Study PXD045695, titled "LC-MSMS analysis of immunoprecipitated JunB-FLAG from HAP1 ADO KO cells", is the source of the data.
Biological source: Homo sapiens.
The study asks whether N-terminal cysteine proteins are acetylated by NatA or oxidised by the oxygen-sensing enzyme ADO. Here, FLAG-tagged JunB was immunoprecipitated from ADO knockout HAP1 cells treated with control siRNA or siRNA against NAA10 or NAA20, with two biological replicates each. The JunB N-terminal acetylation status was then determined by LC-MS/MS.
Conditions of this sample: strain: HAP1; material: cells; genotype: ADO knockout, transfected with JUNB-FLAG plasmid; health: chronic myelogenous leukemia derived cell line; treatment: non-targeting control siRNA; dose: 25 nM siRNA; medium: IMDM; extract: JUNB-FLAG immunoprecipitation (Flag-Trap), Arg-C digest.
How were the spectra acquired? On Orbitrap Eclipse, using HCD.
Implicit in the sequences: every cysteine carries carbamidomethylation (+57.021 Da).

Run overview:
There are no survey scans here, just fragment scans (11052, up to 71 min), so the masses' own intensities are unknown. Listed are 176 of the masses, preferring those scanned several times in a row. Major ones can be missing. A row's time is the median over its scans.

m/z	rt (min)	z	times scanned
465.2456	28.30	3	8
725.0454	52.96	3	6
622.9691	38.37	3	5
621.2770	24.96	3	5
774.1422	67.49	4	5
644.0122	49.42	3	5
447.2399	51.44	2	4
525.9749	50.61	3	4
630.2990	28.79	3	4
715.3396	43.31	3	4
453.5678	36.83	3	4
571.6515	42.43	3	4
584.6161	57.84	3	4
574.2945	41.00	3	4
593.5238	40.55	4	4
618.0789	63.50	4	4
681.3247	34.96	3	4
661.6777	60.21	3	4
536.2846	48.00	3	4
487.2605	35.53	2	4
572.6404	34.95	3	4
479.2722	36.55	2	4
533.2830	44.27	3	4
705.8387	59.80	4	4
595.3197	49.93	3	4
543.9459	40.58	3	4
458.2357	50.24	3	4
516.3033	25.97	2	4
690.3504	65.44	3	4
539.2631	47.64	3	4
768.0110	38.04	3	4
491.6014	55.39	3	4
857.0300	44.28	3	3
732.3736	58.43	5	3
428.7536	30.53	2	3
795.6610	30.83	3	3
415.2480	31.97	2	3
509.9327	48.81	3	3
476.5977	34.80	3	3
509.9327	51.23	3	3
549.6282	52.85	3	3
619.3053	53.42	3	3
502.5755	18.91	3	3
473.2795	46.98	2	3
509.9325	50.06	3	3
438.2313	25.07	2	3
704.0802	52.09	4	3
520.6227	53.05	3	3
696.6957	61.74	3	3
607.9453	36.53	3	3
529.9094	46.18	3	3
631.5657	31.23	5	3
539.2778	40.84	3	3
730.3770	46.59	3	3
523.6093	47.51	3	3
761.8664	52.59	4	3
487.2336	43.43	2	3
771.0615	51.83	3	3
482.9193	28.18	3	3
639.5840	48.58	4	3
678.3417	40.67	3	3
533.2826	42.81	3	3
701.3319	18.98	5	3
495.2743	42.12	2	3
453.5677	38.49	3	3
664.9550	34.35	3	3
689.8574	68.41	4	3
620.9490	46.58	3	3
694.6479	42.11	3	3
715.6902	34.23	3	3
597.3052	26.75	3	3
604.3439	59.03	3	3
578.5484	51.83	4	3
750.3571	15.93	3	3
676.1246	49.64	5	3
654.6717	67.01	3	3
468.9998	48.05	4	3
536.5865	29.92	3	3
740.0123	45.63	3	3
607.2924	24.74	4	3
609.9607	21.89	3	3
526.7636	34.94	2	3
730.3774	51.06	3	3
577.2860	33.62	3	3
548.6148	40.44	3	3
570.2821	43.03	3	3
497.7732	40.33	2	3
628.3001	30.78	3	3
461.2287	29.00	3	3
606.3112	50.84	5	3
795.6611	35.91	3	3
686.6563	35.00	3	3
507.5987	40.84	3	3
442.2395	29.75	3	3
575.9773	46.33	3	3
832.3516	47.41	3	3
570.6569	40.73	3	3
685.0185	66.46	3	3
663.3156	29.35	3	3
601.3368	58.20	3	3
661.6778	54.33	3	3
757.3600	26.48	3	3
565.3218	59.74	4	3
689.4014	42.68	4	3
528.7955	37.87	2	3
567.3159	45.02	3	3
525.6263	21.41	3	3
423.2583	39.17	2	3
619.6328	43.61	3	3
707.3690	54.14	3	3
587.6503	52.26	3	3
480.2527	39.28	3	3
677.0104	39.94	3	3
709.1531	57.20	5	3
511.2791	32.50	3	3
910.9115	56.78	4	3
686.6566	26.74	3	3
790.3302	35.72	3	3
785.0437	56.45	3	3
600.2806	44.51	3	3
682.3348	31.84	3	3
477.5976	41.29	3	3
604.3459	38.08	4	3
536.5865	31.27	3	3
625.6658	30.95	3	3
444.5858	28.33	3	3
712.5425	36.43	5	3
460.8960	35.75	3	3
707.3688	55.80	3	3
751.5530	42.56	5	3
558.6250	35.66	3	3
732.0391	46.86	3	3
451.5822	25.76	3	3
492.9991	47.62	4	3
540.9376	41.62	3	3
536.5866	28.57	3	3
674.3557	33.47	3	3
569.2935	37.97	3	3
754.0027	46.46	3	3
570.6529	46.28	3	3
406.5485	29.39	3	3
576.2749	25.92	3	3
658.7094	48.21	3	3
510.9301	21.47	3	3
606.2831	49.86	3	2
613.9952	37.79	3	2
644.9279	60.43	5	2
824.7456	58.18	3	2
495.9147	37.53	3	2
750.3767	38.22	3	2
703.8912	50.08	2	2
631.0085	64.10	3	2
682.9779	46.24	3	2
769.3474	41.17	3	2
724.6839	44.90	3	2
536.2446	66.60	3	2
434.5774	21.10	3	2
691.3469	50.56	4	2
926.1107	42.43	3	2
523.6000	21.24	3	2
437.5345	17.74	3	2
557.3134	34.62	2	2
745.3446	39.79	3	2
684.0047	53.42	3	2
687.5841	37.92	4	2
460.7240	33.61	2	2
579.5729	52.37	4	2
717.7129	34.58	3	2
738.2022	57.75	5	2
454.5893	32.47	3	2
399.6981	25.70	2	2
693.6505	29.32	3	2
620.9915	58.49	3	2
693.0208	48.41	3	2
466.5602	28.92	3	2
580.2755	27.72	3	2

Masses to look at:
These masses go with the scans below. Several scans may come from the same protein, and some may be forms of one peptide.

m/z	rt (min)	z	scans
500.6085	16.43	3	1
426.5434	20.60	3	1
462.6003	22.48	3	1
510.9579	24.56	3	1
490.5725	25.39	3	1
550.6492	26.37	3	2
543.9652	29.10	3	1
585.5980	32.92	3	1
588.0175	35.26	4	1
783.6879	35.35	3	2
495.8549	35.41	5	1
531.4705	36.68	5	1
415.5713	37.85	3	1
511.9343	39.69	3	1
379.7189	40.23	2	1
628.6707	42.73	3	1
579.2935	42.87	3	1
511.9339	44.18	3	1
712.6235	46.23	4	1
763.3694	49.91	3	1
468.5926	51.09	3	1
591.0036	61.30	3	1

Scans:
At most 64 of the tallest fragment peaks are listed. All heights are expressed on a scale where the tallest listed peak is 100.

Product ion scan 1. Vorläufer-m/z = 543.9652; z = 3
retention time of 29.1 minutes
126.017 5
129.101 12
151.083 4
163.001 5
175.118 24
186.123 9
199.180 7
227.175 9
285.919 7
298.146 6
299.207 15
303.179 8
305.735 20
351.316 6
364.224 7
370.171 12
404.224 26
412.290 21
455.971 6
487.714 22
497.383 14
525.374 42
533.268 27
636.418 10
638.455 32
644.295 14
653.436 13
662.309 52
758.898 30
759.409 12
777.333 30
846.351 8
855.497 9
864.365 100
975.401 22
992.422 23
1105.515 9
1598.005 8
Top hit: IGKILIQSDEETQR, very strong, 99%
Protein: Uracil phosphoribosyltransferase homolog (UPRT, Q96BW1)
Fragment assignments:
126.017 5 "unknown"
129.101 12 "unknown"
151.083 4 "unknown"
163.001 5 "unknown"
175.118 24 "y1"
186.123 9 "internal GK"
199.180 7 "internal IL-CO"
227.175 9 "internal IL"
285.919 7 "unknown"
298.146 6 "unknown"
299.207 15 "b3"
303.179 8 "y2"
305.735 20 "unknown"
351.316 6 "unknown"
364.224 7 "unknown"
370.171 12 "unknown"
404.224 26 "y3"
412.290 21 "b4"
455.971 6 "unknown"
487.714 22 "y8-H2O++"
497.383 14 "a5"
525.374 42 "b5"
533.268 27 "y4"
636.418 10 "unknown"
638.455 32 "b6"
644.295 14 "y5-H2O"
653.436 13 "unknown"
662.309 52 "y5"
758.898 30 "y13++"
759.409 12 "unknown"
777.333 30 "y6"
846.351 8 "y7-H2O"
855.497 9 "unknown"
864.365 100 "y7"
975.401 22 "y8-NH3"
992.422 23 "y8"
1105.515 9 "y9"
1598.005 8 "unknown"

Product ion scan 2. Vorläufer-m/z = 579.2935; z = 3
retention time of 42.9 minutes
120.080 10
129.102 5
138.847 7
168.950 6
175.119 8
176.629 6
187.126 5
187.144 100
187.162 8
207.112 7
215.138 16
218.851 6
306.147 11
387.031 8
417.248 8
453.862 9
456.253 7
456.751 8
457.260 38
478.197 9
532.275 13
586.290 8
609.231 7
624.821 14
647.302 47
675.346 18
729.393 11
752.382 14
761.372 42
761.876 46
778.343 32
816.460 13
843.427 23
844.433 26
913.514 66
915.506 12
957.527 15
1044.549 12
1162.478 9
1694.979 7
Top hit: TLGDTGFMPPDKITRS, strong, 90%
Protein: Serine/threonine-protein phosphatase PGAM5, mitochondrial (PGAM5, Q96HS1)
Fragment assignments:
120.080 10 "imm F"
129.102 5 "unknown"
138.847 7 "unknown"
168.950 6 "unknown"
175.119 8 "unknown"
176.629 6 "unknown"
187.126 5 "unknown"
187.144 100 "a2"
187.162 8 "unknown"
207.112 7 "unknown"
215.138 16 "b2"
218.851 6 "unknown"
306.147 11 "internal TGF"
387.031 8 "unknown"
417.248 8 "unknown"
453.862 9 "unknown"
456.253 7 "unknown"
456.751 8 "unknown"
457.260 38 "y8++"
478.197 9 "unknown"
532.275 13 "unknown"
586.290 8 "unknown"
609.231 7 "unknown"
624.821 14 "y11++"
647.302 47 "unknown"
675.346 18 "y12++"
729.393 11 "unknown"
752.382 14 "unknown"
761.372 42 "y14++"
761.876 46 "y14++ 13C"
778.343 32 "unknown"
816.460 13 "y7"
843.427 23 "unknown"
844.433 26 "unknown"
913.514 66 "y8"
915.506 12 "unknown"
957.527 15 "unknown"
1044.549 12 "y9"
1162.478 9 "unknown"
1694.979 7 "unknown"

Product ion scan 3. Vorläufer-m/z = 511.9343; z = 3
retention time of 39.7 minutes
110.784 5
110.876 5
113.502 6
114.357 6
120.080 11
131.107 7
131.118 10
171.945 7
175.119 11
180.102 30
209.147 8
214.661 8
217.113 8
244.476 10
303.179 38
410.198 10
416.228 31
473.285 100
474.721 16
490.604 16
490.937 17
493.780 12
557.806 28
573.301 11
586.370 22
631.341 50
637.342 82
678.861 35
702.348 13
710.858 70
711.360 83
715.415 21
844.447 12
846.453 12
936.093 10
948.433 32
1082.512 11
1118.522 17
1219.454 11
Top hit: IM[+15.9949]CRLEELGLAGR, very strong, 99%
Protein: Protein deacetylase HDAC6 (HDAC6, Q9UBN7)
Fragment assignments:
110.784 5 "unknown"
110.876 5 "unknown"
113.502 6 "unknown"
114.357 6 "unknown"
120.080 11 "unknown"
131.107 7 "unknown"
131.118 10 "unknown"
171.945 7 "unknown"
175.119 11 "y1"
180.102 30 "unknown"
209.147 8 "unknown"
214.661 8 "unknown"
217.113 8 "unknown"
244.476 10 "unknown"
303.179 38 "y3"
410.198 10 "b6++"
416.228 31 "unknown"
473.285 100 "y5"
474.721 16 "b7++"
490.604 16 "prec-CH4SO+++"
490.937 17 "prec-CH4SO+++ 13C"
493.780 12 "unknown"
557.806 28 "unknown"
573.301 11 "unknown"
586.370 22 "y6"
631.341 50 "unknown"
637.342 82 "y11++"
678.861 35 "y12-CH4SO++"
702.348 13 "y12-NH3++"
710.858 70 "y12++"
711.360 83 "y12++ 13C"
715.415 21 "y7"
844.447 12 "y8"
846.453 12 "unknown"
936.093 10 "unknown"
948.433 32 "b7"
1082.512 11 "unknown"
1118.522 17 "unknown"
1219.454 11 "unknown"

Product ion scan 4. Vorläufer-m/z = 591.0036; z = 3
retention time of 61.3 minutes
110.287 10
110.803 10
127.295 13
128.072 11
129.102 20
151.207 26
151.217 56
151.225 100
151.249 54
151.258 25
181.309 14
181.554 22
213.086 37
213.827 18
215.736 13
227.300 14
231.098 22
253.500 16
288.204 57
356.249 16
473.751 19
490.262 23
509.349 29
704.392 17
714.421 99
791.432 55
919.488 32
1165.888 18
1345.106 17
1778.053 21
Top hit: ETIPAKLVQSTLSDLR, strong, 90%
Protein: Sulfiredoxin-1 (SRXN1, Q9BYN0)
Fragment assignments:
110.287 10 "unknown"
110.803 10 "unknown"
127.295 13 "unknown"
128.072 11 "unknown"
129.102 20 "unknown"
151.207 26 "unknown"
151.217 56 "unknown"
151.225 100 "unknown"
151.249 54 "unknown"
151.258 25 "unknown"
181.309 14 "unknown"
181.554 22 "unknown"
213.086 37 "b2-H2O"
213.827 18 "unknown"
215.736 13 "unknown"
227.300 14 "unknown"
231.098 22 "b2"
253.500 16 "unknown"
288.204 57 "y2"
356.249 16 "unknown"
473.751 19 "unknown"
490.262 23 "y4"
509.349 29 "internal PAKLV"
704.392 17 "y6"
714.421 99 "y13++"
791.432 55 "y7"
919.488 32 "y8"
1165.888 18 "unknown"
1345.106 17 "unknown"
1778.053 21 "unknown"

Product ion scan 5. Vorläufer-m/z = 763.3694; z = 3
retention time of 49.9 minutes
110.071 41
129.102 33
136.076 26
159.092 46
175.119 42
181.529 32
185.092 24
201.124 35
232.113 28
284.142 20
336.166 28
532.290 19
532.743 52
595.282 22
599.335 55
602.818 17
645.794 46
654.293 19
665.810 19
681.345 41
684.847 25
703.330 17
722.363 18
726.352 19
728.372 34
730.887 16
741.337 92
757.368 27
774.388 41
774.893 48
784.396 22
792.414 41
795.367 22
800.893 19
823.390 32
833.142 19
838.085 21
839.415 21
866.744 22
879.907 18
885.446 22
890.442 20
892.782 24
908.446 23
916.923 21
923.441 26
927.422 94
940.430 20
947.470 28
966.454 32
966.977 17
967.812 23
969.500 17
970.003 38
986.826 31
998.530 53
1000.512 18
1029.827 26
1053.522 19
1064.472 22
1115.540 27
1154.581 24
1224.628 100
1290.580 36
Top hit: [+42.0106]-AAATVGRDTLPEHWSYGVCR, very strong, 99%
Protein: Pleckstrin homology domain-containing family A member 7 (PLEKHA7, Q6IQ23)
Fragment assignments:
110.071 41 "imm H"
129.102 33 "unknown"
136.076 26 "imm Y"
159.092 46 "imm W"
175.119 42 "y1"
181.529 32 "unknown"
185.092 24 "b2"
201.124 35 "internal TV"
232.113 28 "unknown"
284.142 20 "unknown"
336.166 28 "unknown"
532.290 19 "unknown"
532.743 52 "y8++"
595.282 22 "unknown"
599.335 55 "unknown"
602.818 17 "unknown"
645.794 46 "y10++"
654.293 19 "y5"
665.810 19 "unknown"
681.345 41 "b13++"
684.847 25 "unknown"
703.330 17 "unknown"
722.363 18 "unknown"
726.352 19 "unknown"
728.372 34 "unknown"
730.887 16 "unknown"
741.337 92 "y6"
757.368 27 "prec-H2O+++"
774.388 41 "b14++"
774.893 48 "b14++ 13C"
784.396 22 "b8"
792.414 41 "unknown"
795.367 22 "unknown"
800.893 19 "unknown"
823.390 32 "unknown"
833.142 19 "unknown"
838.085 21 "unknown"
839.415 21 "unknown"
866.744 22 "unknown"
879.907 18 "y14-NH3++"
885.446 22 "b9"
890.442 20 "b16-H2O++"
892.782 24 "unknown"
908.446 23 "unknown"
916.923 21 "y15++"
923.441 26 "unknown"
927.422 94 "y7"
940.430 20 "unknown"
947.470 28 "unknown"
966.454 32 "y16++"
966.977 17 "unknown"
967.812 23 "unknown"
969.500 17 "unknown"
970.003 38 "unknown"
986.826 31 "unknown"
998.530 53 "b10"
1000.512 18 "unknown"
1029.827 26 "unknown"
1053.522 19 "unknown"
1064.472 22 "y8"
1115.540 27 "unknown"
1154.581 24 "unknown"
1224.628 100 "b12"
1290.580 36 "y10"

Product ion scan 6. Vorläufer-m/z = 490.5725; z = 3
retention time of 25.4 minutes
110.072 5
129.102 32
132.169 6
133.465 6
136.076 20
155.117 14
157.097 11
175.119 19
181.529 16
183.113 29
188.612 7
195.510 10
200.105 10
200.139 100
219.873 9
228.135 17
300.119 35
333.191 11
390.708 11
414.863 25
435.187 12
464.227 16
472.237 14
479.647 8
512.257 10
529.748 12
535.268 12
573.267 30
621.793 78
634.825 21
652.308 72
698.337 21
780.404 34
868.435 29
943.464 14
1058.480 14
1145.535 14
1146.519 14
Top hit: NLPSDYKYAQDR, very strong, 99%
Protein: Pleckstrin homology domain-containing family A member 7 (PLEKHA7, Q6IQ23)
Fragment assignments:
110.072 5 "unknown"
129.102 32 "unknown"
132.169 6 "unknown"
133.465 6 "unknown"
136.076 20 "imm Y"
155.117 14 "unknown"
157.097 11 "unknown"
175.119 19 "y1"
181.529 16 "unknown"
183.113 29 "unknown"
188.612 7 "unknown"
195.510 10 "unknown"
200.105 10 "internal AQ"
200.139 100 "a2"
219.873 9 "unknown"
228.135 17 "b2"
300.119 35 "internal PSD"
333.191 11 "unknown"
390.708 11 "y6++"
414.863 25 "y10+++"
435.187 12 "unknown"
464.227 16 "unknown"
472.237 14 "y7++"
479.647 8 "unknown"
512.257 10 "unknown"
529.748 12 "y8++"
535.268 12 "unknown"
573.267 30 "y9++"
621.793 78 "y10++"
634.825 21 "unknown"
652.308 72 "y5"
698.337 21 "unknown"
780.404 34 "y6"
868.435 29 "unknown"
943.464 14 "y7"
1058.480 14 "y8"
1145.535 14 "y9"
1146.519 14 "unknown"

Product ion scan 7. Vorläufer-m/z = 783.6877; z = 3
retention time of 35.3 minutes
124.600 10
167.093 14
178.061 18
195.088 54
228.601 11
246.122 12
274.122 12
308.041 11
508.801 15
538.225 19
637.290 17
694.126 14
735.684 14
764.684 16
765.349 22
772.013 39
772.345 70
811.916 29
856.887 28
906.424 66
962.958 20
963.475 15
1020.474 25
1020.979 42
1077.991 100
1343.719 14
Top hit: GHDDIVNFERQEQEGEQYR, strong, 90%
Protein: Pleckstrin homology domain-containing family A member 7 (PLEKHA7, Q6IQ23)
Fragment assignments:
124.600 10 "unknown"
167.093 14 "a2"
178.061 18 "unknown"
195.088 54 "b2"
228.601 11 "unknown"
246.122 12 "unknown"
274.122 12 "unknown"
308.041 11 "unknown"
508.801 15 "unknown"
538.225 19 "b5"
637.290 17 "b6"
694.126 14 "unknown"
735.684 14 "unknown"
764.684 16 "y18+++"
765.349 22 "unknown"
772.013 39 "unknown"
772.345 70 "unknown"
811.916 29 "unknown"
856.887 28 "y13++"
906.424 66 "y14++"
962.958 20 "y15++"
963.475 15 "unknown"
1020.474 25 "y16++"
1020.979 42 "y16++ 13C"
1077.991 100 "y17++"
1343.719 14 "unknown"

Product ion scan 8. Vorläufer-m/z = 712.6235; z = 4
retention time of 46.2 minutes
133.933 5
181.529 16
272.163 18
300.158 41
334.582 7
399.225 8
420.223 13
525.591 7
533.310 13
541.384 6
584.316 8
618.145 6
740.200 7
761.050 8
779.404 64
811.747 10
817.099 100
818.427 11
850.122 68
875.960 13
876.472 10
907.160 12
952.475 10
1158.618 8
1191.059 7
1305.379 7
Top hit: [+42.0106]-SGLVLGQRDEPAGHRLSQEEILGSTR, weak, 60% or something unlisted, weak, 40%
Protein: Kinesin light chain 4 (KLC4, Q9NSK0), if the peptide is right
Fragment assignments:
133.933 5 "unknown"
181.529 16 "unknown"
272.163 18 "a3"
300.158 41 "b3"
334.582 7 "unknown"
399.225 8 "b4"
420.223 13 "y4"
525.591 7 "unknown"
533.310 13 "y5"
541.384 6 "unknown"
584.316 8 "y16+++"
618.145 6 "unknown"
740.200 7 "unknown"
761.050 8 "unknown"
779.404 64 "y21+++"
811.747 10 "unknown"
817.099 100 "y22+++"
818.427 11 "unknown"
850.122 68 "y23+++"
875.960 13 "y16++"
876.472 10 "unknown"
907.160 12 "unknown"
952.475 10 "unknown"
1158.618 8 "unknown"
1191.059 7 "unknown"
1305.379 7 "unknown"

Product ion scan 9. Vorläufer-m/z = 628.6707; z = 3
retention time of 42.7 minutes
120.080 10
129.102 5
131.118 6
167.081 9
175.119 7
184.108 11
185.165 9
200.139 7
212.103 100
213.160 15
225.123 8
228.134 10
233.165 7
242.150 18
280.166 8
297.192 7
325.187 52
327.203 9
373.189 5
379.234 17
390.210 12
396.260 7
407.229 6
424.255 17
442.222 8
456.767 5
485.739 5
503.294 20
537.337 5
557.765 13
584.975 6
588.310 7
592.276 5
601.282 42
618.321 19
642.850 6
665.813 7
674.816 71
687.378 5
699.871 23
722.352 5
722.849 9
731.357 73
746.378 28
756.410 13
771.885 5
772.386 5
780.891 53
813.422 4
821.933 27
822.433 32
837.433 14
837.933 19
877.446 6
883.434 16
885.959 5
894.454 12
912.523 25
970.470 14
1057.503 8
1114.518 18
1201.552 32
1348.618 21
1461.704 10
Top hit: IQMINGSDLPKVSTQPR, very strong, 99%
Protein: Protein LTV1 homolog (LTV1, Q96GA3)
Fragment assignments:
120.080 10 "unknown"
129.102 5 "unknown"
131.118 6 "unknown"
167.081 9 "unknown"
175.119 7 "y1"
184.108 11 "unknown"
185.165 9 "unknown"
200.139 7 "unknown"
212.103 100 "unknown"
213.160 15 "unknown"
225.123 8 "b2-NH3"
228.134 10 "unknown"
233.165 7 "unknown"
242.150 18 "b2"
280.166 8 "unknown"
297.192 7 "unknown"
325.187 52 "unknown"
327.203 9 "unknown"
373.189 5 "b3"
379.234 17 "unknown"
390.210 12 "unknown"
396.260 7 "unknown"
407.229 6 "unknown"
424.255 17 "unknown"
442.222 8 "unknown"
456.767 5 "y8++"
485.739 5 "unknown"
503.294 20 "unknown"
537.337 5 "unknown"
557.765 13 "unknown"
584.975 6 "unknown"
588.310 7 "y5"
592.276 5 "unknown"
601.282 42 "unknown"
618.321 19 "unknown"
642.850 6 "y12++"
665.813 7 "unknown"
674.816 71 "unknown"
687.378 5 "y6"
699.871 23 "y13++"
722.352 5 "unknown"
722.849 9 "unknown"
731.357 73 "unknown"
746.378 28 "unknown"
756.410 13 "y14++"
771.885 5 "unknown"
772.386 5 "unknown"
780.891 53 "unknown"
813.422 4 "y15-NH3++"
821.933 27 "y15++"
822.433 32 "y15++ 13C"
837.433 14 "unknown"
837.933 19 "unknown"
877.446 6 "y16-NH3++"
883.434 16 "unknown"
885.959 5 "y16++"
894.454 12 "unknown"
912.523 25 "y8"
970.470 14 "unknown"
1057.503 8 "unknown"
1114.518 18 "unknown"
1201.552 32 "unknown"
1348.618 21 "unknown"
1461.704 10 "unknown"
Probably mixed in: PNIVLFSGSSHQDLSQR (3+), giving b2 (212.103), b3 (325.187), y3 (390.210), b4 (424.255), y4 (503.294), b5 (537.337), y5 (618.321), y6 (746.378), y7 (883.434), y8 (970.470), y9 (1057.503), y10 (1114.518), y11 (1201.552), y12 (1348.618), y13 (1461.704)

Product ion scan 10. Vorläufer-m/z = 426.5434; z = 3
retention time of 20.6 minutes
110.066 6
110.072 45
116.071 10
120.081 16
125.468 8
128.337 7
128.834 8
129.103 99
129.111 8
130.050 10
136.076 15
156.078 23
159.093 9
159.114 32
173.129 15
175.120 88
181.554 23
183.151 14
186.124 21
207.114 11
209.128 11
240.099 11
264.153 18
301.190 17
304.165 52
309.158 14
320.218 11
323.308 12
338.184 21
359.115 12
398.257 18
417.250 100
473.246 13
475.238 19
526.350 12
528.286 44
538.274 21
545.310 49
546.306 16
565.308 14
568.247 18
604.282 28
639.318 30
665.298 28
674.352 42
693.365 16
Top hit: GKMSAEEQLER, very strong, 99%
Protein: Pleckstrin homology domain-containing family A member 7 (PLEKHA7, Q6IQ23)
Fragment assignments:
110.066 6 "unknown"
110.072 45 "unknown"
116.071 10 "unknown"
120.081 16 "unknown"
125.468 8 "unknown"
128.337 7 "unknown"
128.834 8 "unknown"
129.103 99 "unknown"
129.111 8 "unknown"
130.050 10 "unknown"
136.076 15 "unknown"
156.078 23 "unknown"
159.093 9 "unknown"
159.114 32 "unknown"
173.129 15 "unknown"
175.120 88 "y1"
181.554 23 "unknown"
183.151 14 "unknown"
186.124 21 "b2"
207.114 11 "unknown"
209.128 11 "y3++"
240.099 11 "unknown"
264.153 18 "y4-H2O++"
301.190 17 "unknown"
304.165 52 "y2"
309.158 14 "unknown"
320.218 11 "unknown"
323.308 12 "unknown"
338.184 21 "unknown"
359.115 12 "unknown"
398.257 18 "unknown"
417.250 100 "y3"
473.246 13 "unknown"
475.238 19 "b5"
526.350 12 "unknown"
528.286 44 "y4-NH3"
538.274 21 "unknown"
545.310 49 "y4"
546.306 16 "unknown"
565.308 14 "unknown"
568.247 18 "unknown"
604.282 28 "b6"
639.318 30 "prec++"
665.298 28 "unknown"
674.352 42 "y5"
693.365 16 "unknown"

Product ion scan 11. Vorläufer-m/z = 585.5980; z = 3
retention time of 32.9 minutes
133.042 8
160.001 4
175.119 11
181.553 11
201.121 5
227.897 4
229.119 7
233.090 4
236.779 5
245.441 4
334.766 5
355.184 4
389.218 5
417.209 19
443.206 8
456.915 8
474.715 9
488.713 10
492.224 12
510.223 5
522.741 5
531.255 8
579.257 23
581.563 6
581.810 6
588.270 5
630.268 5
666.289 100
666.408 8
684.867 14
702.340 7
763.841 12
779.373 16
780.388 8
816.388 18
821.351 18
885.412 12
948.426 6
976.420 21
Top hit: DSRNM[+15.9949]EVQVTQEM[+15.9949]R, weak, 60% or something unlisted, weak, 40%
Protein: C-Jun-amino-terminal kinase-interacting protein 3 (MAPK8IP3, Q9UPT6), if the peptide is right
Fragment assignments:
133.042 8 "unknown"
160.001 4 "unknown"
175.119 11 "y1"
181.553 11 "unknown"
201.121 5 "unknown"
227.897 4 "unknown"
229.119 7 "unknown"
233.090 4 "unknown"
236.779 5 "unknown"
245.441 4 "unknown"
334.766 5 "unknown"
355.184 4 "unknown"
389.218 5 "unknown"
417.209 19 "unknown"
443.206 8 "unknown"
456.915 8 "unknown"
474.715 9 "unknown"
488.713 10 "b8++"
492.224 12 "unknown"
510.223 5 "unknown"
522.741 5 "unknown"
531.255 8 "unknown"
579.257 23 "y4"
581.563 6 "unknown"
581.810 6 "unknown"
588.270 5 "unknown"
630.268 5 "unknown"
666.289 100 "unknown"
666.408 8 "unknown"
684.867 14 "unknown"
702.340 7 "unknown"
763.841 12 "unknown"
779.373 16 "y6"
780.388 8 "unknown"
816.388 18 "unknown"
821.351 18 "unknown"
885.412 12 "unknown"
948.426 6 "a8"
976.420 21 "b8"

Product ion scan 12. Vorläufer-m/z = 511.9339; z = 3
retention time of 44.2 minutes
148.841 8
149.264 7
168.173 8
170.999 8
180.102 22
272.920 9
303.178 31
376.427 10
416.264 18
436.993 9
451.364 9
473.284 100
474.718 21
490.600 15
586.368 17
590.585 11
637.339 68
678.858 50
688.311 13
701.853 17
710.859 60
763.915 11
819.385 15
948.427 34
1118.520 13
Same precursor as scan 3, but 4 min later. Shared peaks include that scan's b7, b7++, y3, y5, y6, y11++ and y12++.
Top hit: IM[+15.9949]CRLEELGLAGR, very strong, 99%
Protein: Protein deacetylase HDAC6 (HDAC6, Q9UBN7)
Fragment assignments:
148.841 8 "unknown"
149.264 7 "unknown"
168.173 8 "unknown"
170.999 8 "unknown"
180.102 22 "unknown"
272.920 9 "unknown"
303.178 31 "y3"
376.427 10 "unknown"
416.264 18 "y4"
436.993 9 "unknown"
451.364 9 "unknown"
473.284 100 "y5"
474.718 21 "b7++"
490.600 15 "prec-CH4SO+++"
586.368 17 "y6"
590.585 11 "unknown"
637.339 68 "y11++"
678.858 50 "y12-CH4SO++"
688.311 13 "unknown"
701.853 17 "y12-H2O++"
710.859 60 "y12++"
763.915 11 "unknown"
819.385 15 "b6"
948.427 34 "b7"
1118.520 13 "unknown"

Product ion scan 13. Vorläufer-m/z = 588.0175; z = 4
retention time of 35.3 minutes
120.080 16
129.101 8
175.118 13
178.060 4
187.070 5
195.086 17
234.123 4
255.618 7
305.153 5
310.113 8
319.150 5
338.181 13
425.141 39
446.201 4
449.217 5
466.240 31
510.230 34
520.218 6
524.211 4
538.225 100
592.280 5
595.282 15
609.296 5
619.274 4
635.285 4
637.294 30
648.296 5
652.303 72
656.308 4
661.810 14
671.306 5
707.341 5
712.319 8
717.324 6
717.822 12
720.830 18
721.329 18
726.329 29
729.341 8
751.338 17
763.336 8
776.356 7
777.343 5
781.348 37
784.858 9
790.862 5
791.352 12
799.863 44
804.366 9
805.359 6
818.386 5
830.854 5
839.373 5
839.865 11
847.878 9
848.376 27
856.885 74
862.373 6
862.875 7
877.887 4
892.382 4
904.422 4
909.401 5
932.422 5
Same neutral mass as scan 7, in a different charge state and at about the same time. The peaks in common include scan 7's b2, b5, b6 and y13++.
Top hit: GHDDIVNFERQEQEGEQYR, very strong, 99%
Protein: Pleckstrin homology domain-containing family A member 7 (PLEKHA7, Q6IQ23)
Fragment assignments:
120.080 16 "imm F"
129.101 8 "unknown"
175.118 13 "y1"
178.060 4 "unknown"
187.070 5 "internal EG"
195.086 17 "b2"
234.123 4 "unknown"
255.618 7 "unknown"
305.153 5 "unknown"
310.113 8 "b3"
319.150 5 "b6++"
338.181 13 "y2"
425.141 39 "b4"
446.201 4 "y7-H2O++"
449.217 5 "y3-NH3"
466.240 31 "y3"
510.230 34 "a5"
520.218 6 "b5-H2O"
524.211 4 "unknown"
538.225 100 "b5"
592.280 5 "b10++"
595.282 15 "y4"
609.296 5 "a6"
619.274 4 "b6-H2O"
635.285 4 "y5-NH3"
637.294 30 "b6"
648.296 5 "unknown"
652.303 72 "y5"
656.308 4 "b11++"
661.810 14 "y10++"
671.306 5 "unknown"
707.341 5 "unknown"
712.319 8 "b12-NH3++"
717.324 6 "y11-H2O++"
717.822 12 "y11-NH3++"
720.830 18 "b12++"
721.329 18 "b12++ 13C"
726.329 29 "y11++"
729.341 8 "unknown"
751.338 17 "b7"
763.336 8 "y6-H2O"
776.356 7 "unknown"
777.343 5 "unknown"
781.348 37 "y6"
784.858 9 "b13++"
790.862 5 "y12-H2O++"
791.352 12 "y12-NH3++"
799.863 44 "y12++"
804.366 9 "unknown"
805.359 6 "unknown"
818.386 5 "unknown"
830.854 5 "unknown"
839.373 5 "unknown"
839.865 11 "unknown"
847.878 9 "y13-H2O++"
848.376 27 "y13-NH3++"
856.885 74 "y13++"
862.373 6 "unknown"
862.875 7 "unknown"
877.887 4 "b15++"
892.382 4 "y7-NH3"
904.422 4 "unknown"
909.401 5 "y7"
932.422 5 "unknown"

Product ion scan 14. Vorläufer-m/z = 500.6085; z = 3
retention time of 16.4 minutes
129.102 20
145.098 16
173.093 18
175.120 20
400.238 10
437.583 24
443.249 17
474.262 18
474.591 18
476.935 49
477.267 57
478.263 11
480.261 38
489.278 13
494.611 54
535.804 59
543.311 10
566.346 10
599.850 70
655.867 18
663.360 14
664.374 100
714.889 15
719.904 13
Top hit: ATEKMKTRELHR, strong, 90%
Protein: Protein deacetylase HDAC6 (HDAC6, Q9UBN7)
Fragment assignments:
129.102 20 "unknown"
145.098 16 "a2"
173.093 18 "b2"
175.120 20 "y1"
400.238 10 "y9+++"
437.583 24 "unknown"
443.249 17 "y10+++"
474.262 18 "unknown"
474.591 18 "unknown"
476.935 49 "y11+++"
477.267 57 "y11+++ 13C"
478.263 11 "unknown"
480.261 38 "unknown"
489.278 13 "unknown"
494.611 54 "prec-H2O+++"
535.804 59 "y8++"
543.311 10 "unknown"
566.346 10 "unknown"
599.850 70 "y9++"
655.867 18 "y10-NH3++"
663.360 14 "b11++"
664.374 100 "y10++"
714.889 15 "y11++"
719.904 13 "unknown"

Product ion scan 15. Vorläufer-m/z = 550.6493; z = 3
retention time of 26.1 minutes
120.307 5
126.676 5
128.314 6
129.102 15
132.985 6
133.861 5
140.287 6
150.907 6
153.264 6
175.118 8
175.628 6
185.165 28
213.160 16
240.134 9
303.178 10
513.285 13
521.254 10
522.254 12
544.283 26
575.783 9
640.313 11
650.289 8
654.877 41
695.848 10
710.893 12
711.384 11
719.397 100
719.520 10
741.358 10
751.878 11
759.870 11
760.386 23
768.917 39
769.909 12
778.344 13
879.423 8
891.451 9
Top hit: IVEGILKRPPDEQR, very strong, 99%
Protein: Elongin-B (ELOB, Q15370)
Fragment assignments:
120.307 5 "unknown"
126.676 5 "unknown"
128.314 6 "unknown"
129.102 15 "unknown"
132.985 6 "unknown"
133.861 5 "unknown"
140.287 6 "unknown"
150.907 6 "unknown"
153.264 6 "unknown"
175.118 8 "y1"
175.628 6 "unknown"
185.165 28 "a2"
213.160 16 "b2"
240.134 9 "unknown"
303.178 10 "y2"
513.285 13 "y8++"
521.254 10 "unknown"
522.254 12 "unknown"
544.283 26 "unknown"
575.783 9 "unknown"
640.313 11 "unknown"
650.289 8 "unknown"
654.877 41 "y11++"
695.848 10 "unknown"
710.893 12 "y12-NH3++"
711.384 11 "unknown"
719.397 100 "y12++"
719.520 10 "unknown"
741.358 10 "y6"
751.878 11 "unknown"
759.870 11 "unknown"
760.386 23 "unknown"
768.917 39 "y13++"
769.909 12 "unknown"
778.344 13 "unknown"
879.423 8 "unknown"
891.451 9 "unknown"

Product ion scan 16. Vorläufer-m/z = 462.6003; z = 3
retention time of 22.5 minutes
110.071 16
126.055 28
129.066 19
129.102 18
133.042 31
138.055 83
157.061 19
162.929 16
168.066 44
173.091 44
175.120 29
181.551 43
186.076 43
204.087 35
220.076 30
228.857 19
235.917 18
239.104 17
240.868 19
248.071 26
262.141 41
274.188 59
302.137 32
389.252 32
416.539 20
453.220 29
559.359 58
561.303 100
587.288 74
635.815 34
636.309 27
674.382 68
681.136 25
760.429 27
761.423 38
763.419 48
Top hit: QAKVAQNSGLTLR, moderate, 80% or something unlisted, very weak, 20%
Protein: Fanconi anemia group G protein (FANCG, O15287), if the peptide is right
Fragment assignments:
110.071 16 "unknown"
126.055 28 "unknown"
129.066 19 "unknown"
129.102 18 "unknown"
133.042 31 "unknown"
138.055 83 "unknown"
157.061 19 "unknown"
162.929 16 "unknown"
168.066 44 "unknown"
173.091 44 "unknown"
175.120 29 "y1"
181.551 43 "unknown"
186.076 43 "unknown"
204.087 35 "unknown"
220.076 30 "unknown"
228.857 19 "unknown"
235.917 18 "unknown"
239.104 17 "unknown"
240.868 19 "unknown"
248.071 26 "unknown"
262.141 41 "unknown"
274.188 59 "unknown"
302.137 32 "unknown"
389.252 32 "y3"
416.539 20 "unknown"
453.220 29 "unknown"
559.359 58 "y5"
561.303 100 "unknown"
587.288 74 "unknown"
635.815 34 "unknown"
636.309 27 "unknown"
674.382 68 "unknown"
681.136 25 "unknown"
760.429 27 "y7"
761.423 38 "unknown"
763.419 48 "unknown"

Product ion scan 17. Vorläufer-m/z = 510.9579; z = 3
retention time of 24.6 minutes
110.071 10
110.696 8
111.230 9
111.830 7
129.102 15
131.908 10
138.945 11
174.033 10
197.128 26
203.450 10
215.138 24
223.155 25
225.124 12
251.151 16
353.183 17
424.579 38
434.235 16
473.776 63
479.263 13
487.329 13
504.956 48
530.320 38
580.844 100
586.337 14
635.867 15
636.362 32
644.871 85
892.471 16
Top hit: ELQTIIRDKTASR, strong, 90%
Protein: Uracil phosphoribosyltransferase homolog (UPRT, Q96BW1)
Fragment assignments:
110.071 10 "unknown"
110.696 8 "unknown"
111.230 9 "unknown"
111.830 7 "unknown"
129.102 15 "unknown"
131.908 10 "unknown"
138.945 11 "unknown"
174.033 10 "unknown"
197.128 26 "unknown"
203.450 10 "unknown"
215.138 24 "a2"
223.155 25 "unknown"
225.124 12 "b2-H2O"
251.151 16 "unknown"
353.183 17 "b3-H2O"
424.579 38 "unknown"
434.235 16 "y4"
473.776 63 "y8++"
479.263 13 "unknown"
487.329 13 "unknown"
504.956 48 "prec-H2O+++"
530.320 38 "y9++"
580.844 100 "y10++"
586.337 14 "unknown"
635.867 15 "y11-H2O++"
636.362 32 "y11-NH3++"
644.871 85 "y11++"
892.471 16 "unknown"

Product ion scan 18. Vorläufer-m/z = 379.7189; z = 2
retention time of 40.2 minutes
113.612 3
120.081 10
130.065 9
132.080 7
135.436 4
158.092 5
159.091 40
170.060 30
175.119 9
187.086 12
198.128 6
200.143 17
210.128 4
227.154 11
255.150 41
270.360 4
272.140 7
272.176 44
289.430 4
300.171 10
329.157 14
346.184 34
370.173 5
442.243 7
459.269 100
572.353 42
Top hit: WLIGGGR, very strong, 99%
Protein: WD repeat-containing protein 41 (WDR41, Q9HAD4)
Fragment assignments:
113.612 3 "unknown"
120.081 10 "unknown"
130.065 9 "unknown"
132.080 7 "unknown"
135.436 4 "unknown"
158.092 5 "y1-NH3"
159.091 40 "imm W"
170.060 30 "unknown"
175.119 9 "y1"
187.086 12 "unknown"
198.128 6 "unknown"
200.143 17 "unknown"
210.128 4 "unknown"
227.154 11 "unknown"
255.150 41 "unknown"
270.360 4 "unknown"
272.140 7 "y3-NH3"
272.176 44 "a2"
289.430 4 "unknown"
300.171 10 "b2"
329.157 14 "y4-NH3"
346.184 34 "y4"
370.173 5 "unknown"
442.243 7 "y5-NH3"
459.269 100 "y5"
572.353 42 "y6"

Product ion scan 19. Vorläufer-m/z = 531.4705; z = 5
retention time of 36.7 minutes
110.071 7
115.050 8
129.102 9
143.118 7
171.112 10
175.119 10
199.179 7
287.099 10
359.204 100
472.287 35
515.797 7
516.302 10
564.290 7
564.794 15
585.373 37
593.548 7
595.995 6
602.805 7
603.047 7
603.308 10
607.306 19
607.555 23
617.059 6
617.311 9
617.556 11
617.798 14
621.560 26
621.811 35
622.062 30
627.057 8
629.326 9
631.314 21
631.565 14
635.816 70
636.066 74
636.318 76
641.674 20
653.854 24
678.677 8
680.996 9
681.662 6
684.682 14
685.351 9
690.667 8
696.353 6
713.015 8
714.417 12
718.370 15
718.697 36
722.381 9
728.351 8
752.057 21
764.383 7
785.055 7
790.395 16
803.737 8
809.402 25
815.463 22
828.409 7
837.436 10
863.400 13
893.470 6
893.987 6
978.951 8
Top hit: IGGGDTTEHIQTHFESKTELLPSR, very strong, 99%
Protein: AT-rich interactive domain-containing protein 1A (ARID1A, O14497)
Fragment assignments:
110.071 7 "imm H"
115.050 8 "unknown"
129.102 9 "unknown"
143.118 7 "a2"
171.112 10 "b2"
175.119 10 "y1"
199.179 7 "unknown"
287.099 10 "internal GGGD"
359.204 100 "y3"
472.287 35 "y4"
515.797 7 "y9++"
516.302 10 "unknown"
564.290 7 "unknown"
564.794 15 "unknown"
585.373 37 "y5"
593.548 7 "unknown"
595.995 6 "unknown"
602.805 7 "unknown"
603.047 7 "unknown"
603.308 10 "unknown"
607.306 19 "unknown"
607.555 23 "unknown"
617.059 6 "unknown"
617.311 9 "unknown"
617.556 11 "unknown"
617.798 14 "unknown"
621.560 26 "unknown"
621.811 35 "unknown"
622.062 30 "unknown"
627.057 8 "unknown"
629.326 9 "unknown"
631.314 21 "unknown"
631.565 14 "unknown"
635.816 70 "unknown"
636.066 74 "unknown"
636.318 76 "unknown"
641.674 20 "y16+++"
653.854 24 "y11++"
678.677 8 "unknown"
680.996 9 "unknown"
681.662 6 "unknown"
684.682 14 "y17+++"
685.351 9 "unknown"
690.667 8 "unknown"
696.353 6 "unknown"
713.015 8 "unknown"
714.417 12 "y6"
718.370 15 "y18+++"
718.697 36 "unknown"
722.381 9 "y12++"
728.351 8 "unknown"
752.057 21 "y19+++"
764.383 7 "unknown"
785.055 7 "unknown"
790.395 16 "y20+++"
803.737 8 "unknown"
809.402 25 "y21+++"
815.463 22 "y7"
828.409 7 "y22+++"
837.436 10 "unknown"
863.400 13 "unknown"
893.470 6 "y15++"
893.987 6 "unknown"
978.951 8 "unknown"

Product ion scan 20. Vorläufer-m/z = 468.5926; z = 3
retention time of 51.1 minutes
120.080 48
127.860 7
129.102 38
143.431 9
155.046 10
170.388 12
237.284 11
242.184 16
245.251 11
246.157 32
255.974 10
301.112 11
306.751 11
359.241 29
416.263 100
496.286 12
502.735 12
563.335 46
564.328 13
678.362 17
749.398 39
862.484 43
Top hit: NGELKLADFGLAR, very strong, 99%
Protein: Cyclin-dependent kinase 5 (CDK5, Q00535)
Fragment assignments:
120.080 48 "imm F"
127.860 7 "unknown"
129.102 38 "unknown"
143.431 9 "unknown"
155.046 10 "b2-NH3"
170.388 12 "unknown"
237.284 11 "unknown"
242.184 16 "unknown"
245.251 11 "unknown"
246.157 32 "y2"
255.974 10 "unknown"
301.112 11 "b3"
306.751 11 "unknown"
359.241 29 "y3"
416.263 100 "y4"
496.286 12 "unknown"
502.735 12 "unknown"
563.335 46 "y5"
564.328 13 "unknown"
678.362 17 "y6"
749.398 39 "y7"
862.484 43 "y8"

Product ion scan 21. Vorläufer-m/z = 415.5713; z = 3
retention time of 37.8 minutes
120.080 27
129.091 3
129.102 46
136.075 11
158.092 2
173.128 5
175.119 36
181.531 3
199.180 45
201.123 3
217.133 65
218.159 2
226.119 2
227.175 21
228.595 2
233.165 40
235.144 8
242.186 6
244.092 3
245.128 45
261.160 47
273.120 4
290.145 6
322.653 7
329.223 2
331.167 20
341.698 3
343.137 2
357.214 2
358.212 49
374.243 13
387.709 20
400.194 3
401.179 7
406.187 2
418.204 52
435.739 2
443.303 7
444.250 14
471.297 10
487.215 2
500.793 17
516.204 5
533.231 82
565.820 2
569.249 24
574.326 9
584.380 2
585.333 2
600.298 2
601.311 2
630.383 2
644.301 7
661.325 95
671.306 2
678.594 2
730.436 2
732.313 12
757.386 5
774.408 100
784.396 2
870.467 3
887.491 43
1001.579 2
Top hit: PFLIIKDQDR, strong, 90%
Fragment assignments:
120.080 27 "imm F"
129.091 3 "unknown"
129.102 46 "unknown"
136.075 11 "unknown"
158.092 2 "y1-NH3"
173.128 5 "unknown"
175.119 36 "y1"
181.531 3 "unknown"
199.180 45 "internal LI-CO"
201.123 3 "unknown"
217.133 65 "a2"
218.159 2 "unknown"
226.119 2 "unknown"
227.175 21 "internal LI"
228.595 2 "unknown"
233.165 40 "internal FL-CO"
235.144 8 "unknown"
242.186 6 "internal IK"
244.092 3 "internal DQ"
245.128 45 "b2"
261.160 47 "internal FL"
273.120 4 "y2-NH3"
290.145 6 "y2"
322.653 7 "y5-NH3++"
329.223 2 "unknown"
331.167 20 "y5++"
341.698 3 "unknown"
343.137 2 "unknown"
357.214 2 "internal IKD"
358.212 49 "b3"
374.243 13 "internal FLI"
387.709 20 "y6++"
400.194 3 "y3-H2O"
401.179 7 "y3-NH3"
406.187 2 "unknown"
418.204 52 "y3"
435.739 2 "y7-NH3++"
443.303 7 "a4"
444.250 14 "y7++"
471.297 10 "b4"
487.215 2 "internal KDQD"
500.793 17 "y8++"
516.204 5 "y4-NH3"
533.231 82 "y4"
565.820 2 "unknown"
569.249 24 "unknown"
574.326 9 "y9++"
584.380 2 "b5"
585.333 2 "unknown"
600.298 2 "unknown"
601.311 2 "unknown"
630.383 2 "unknown"
644.301 7 "y5-NH3"
661.325 95 "y5"
671.306 2 "unknown"
678.594 2 "unknown"
730.436 2 "unknown"
732.313 12 "unknown"
757.386 5 "y6-NH3"
774.408 100 "y6"
784.396 2 "unknown"
870.467 3 "y7-NH3"
887.491 43 "y7"
1001.579 2 "unknown"

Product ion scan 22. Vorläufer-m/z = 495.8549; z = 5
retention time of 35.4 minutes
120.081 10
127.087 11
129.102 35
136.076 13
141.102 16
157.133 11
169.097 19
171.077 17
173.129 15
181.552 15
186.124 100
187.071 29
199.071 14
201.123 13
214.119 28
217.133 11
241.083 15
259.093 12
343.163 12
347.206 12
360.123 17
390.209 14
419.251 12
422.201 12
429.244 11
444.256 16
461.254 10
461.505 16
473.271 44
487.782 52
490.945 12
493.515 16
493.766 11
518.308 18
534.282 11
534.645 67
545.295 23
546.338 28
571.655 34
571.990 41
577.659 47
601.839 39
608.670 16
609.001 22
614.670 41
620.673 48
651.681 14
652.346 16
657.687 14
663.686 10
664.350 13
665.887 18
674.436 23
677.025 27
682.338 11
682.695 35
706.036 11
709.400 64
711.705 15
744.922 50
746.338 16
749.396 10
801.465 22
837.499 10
Top hit: NVESGEEELASKLDHYKAKATR, very strong, 99%
Protein: Serine/threonine-protein phosphatase PGAM5, mitochondrial (PGAM5, Q96HS1)
Fragment assignments:
120.081 10 "unknown"
127.087 11 "unknown"
129.102 35 "unknown"
136.076 13 "imm Y"
141.102 16 "unknown"
157.133 11 "unknown"
169.097 19 "unknown"
171.077 17 "unknown"
173.129 15 "unknown"
181.552 15 "unknown"
186.124 100 "a2"
187.071 29 "internal GE"
199.071 14 "unknown"
201.123 13 "unknown"
214.119 28 "b2"
217.133 11 "unknown"
241.083 15 "internal EE-H2O"
259.093 12 "internal EE"
343.163 12 "b3"
347.206 12 "y3"
360.123 17 "unknown"
390.209 14 "unknown"
419.251 12 "y7++"
422.201 12 "unknown"
429.244 11 "unknown"
444.256 16 "y11+++"
461.254 10 "unknown"
461.505 16 "unknown"
473.271 44 "y12+++"
487.782 52 "y8++"
490.945 12 "unknown"
493.515 16 "unknown"
493.766 11 "unknown"
518.308 18 "unknown"
534.282 11 "unknown"
534.645 67 "y14+++"
545.295 23 "y9++"
546.338 28 "y5"
571.655 34 "unknown"
571.990 41 "unknown"
577.659 47 "y15+++"
601.839 39 "y10++"
608.670 16 "unknown"
609.001 22 "unknown"
614.670 41 "unknown"
620.673 48 "y16+++"
651.681 14 "unknown"
652.346 16 "unknown"
657.687 14 "unknown"
663.686 10 "y17+++"
664.350 13 "unknown"
665.887 18 "y11++"
674.436 23 "y6"
677.025 27 "unknown"
682.338 11 "unknown"
682.695 35 "y18+++"
706.036 11 "unknown"
709.400 64 "y12++"
711.705 15 "y19+++"
744.922 50 "y13++"
746.338 16 "unknown"
749.396 10 "unknown"
801.465 22 "y14++"
837.499 10 "y7"

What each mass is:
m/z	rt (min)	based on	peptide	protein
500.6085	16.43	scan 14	ATEKMKTRELHR	HDAC6
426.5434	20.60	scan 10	GKMSAEEQLER	PLEKHA7
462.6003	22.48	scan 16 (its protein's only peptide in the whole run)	QAKVAQNSGLTLR (uncertain)	FANCG, if the peptide is right (rests on one peptide)
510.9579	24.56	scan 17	ELQTIIRDKTASR	UPRT
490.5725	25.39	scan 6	NLPSDYKYAQDR	PLEKHA7
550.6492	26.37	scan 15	IVEGILKRPPDEQR	ELOB
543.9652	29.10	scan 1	IGKILIQSDEETQR	UPRT
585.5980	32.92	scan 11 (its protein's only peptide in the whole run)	DSRNM[+15.9949]EVQVTQEM[+15.9949]R (uncertain)	MAPK8IP3, if the peptide is right (rests on one peptide)
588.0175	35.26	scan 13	GHDDIVNFERQEQEGEQYR	PLEKHA7
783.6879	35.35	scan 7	GHDDIVNFERQEQEGEQYR	PLEKHA7
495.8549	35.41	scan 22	NVESGEEELASKLDHYKAKATR	PGAM5
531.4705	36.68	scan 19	IGGGDTTEHIQTHFESKTELLPSR	ARID1A
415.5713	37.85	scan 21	PFLIIKDQDR	-
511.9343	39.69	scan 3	IM[+15.9949]CRLEELGLAGR	HDAC6
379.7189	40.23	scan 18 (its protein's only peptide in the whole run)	WLIGGGR	WDR41 (rests on one peptide)
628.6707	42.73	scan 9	IQMINGSDLPKVSTQPR	LTV1
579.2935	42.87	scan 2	TLGDTGFMPPDKITRS	PGAM5
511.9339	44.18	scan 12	IM[+15.9949]CRLEELGLAGR	HDAC6
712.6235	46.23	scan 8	[+42.0106]-SGLVLGQRDEPAGHRLSQEEILGSTR (uncertain)	KLC4, if the peptide is right
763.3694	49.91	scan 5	[+42.0106]-AAATVGRDTLPEHWSYGVCR	PLEKHA7
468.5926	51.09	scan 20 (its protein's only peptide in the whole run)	NGELKLADFGLAR	CDK5 (rests on one peptide)
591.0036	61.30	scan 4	ETIPAKLVQSTLSDLR	SRXN1

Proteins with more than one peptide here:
- Scans 1 and 17: 2 peptides of Uracil phosphoribosyltransferase homolog (UPRT, Q96BW1). These scans cover residues 121-133 and 204-217 of its 309 residues.
- Scans 2 and 22: 2 peptides of Serine/threonine-protein phosphatase PGAM5, mitochondrial (PGAM5, Q96HS1). These scans cover residues 77-98 and 274-289 of its 289 residues.
- Scans 3, 12 and 14: 2 peptides of Protein deacetylase HDAC6 (HDAC6, Q9UBN7). These scans cover residues 510-522 and 550-561 of its 1215 residues.
- Scans 5, 6, 7, 10 and 13: 4 peptides of Pleckstrin homology domain-containing family A member 7 (PLEKHA7, Q6IQ23). These scans cover residues 2-21, 328-346, 490-501 and 1069-1079 of its 1121 residues.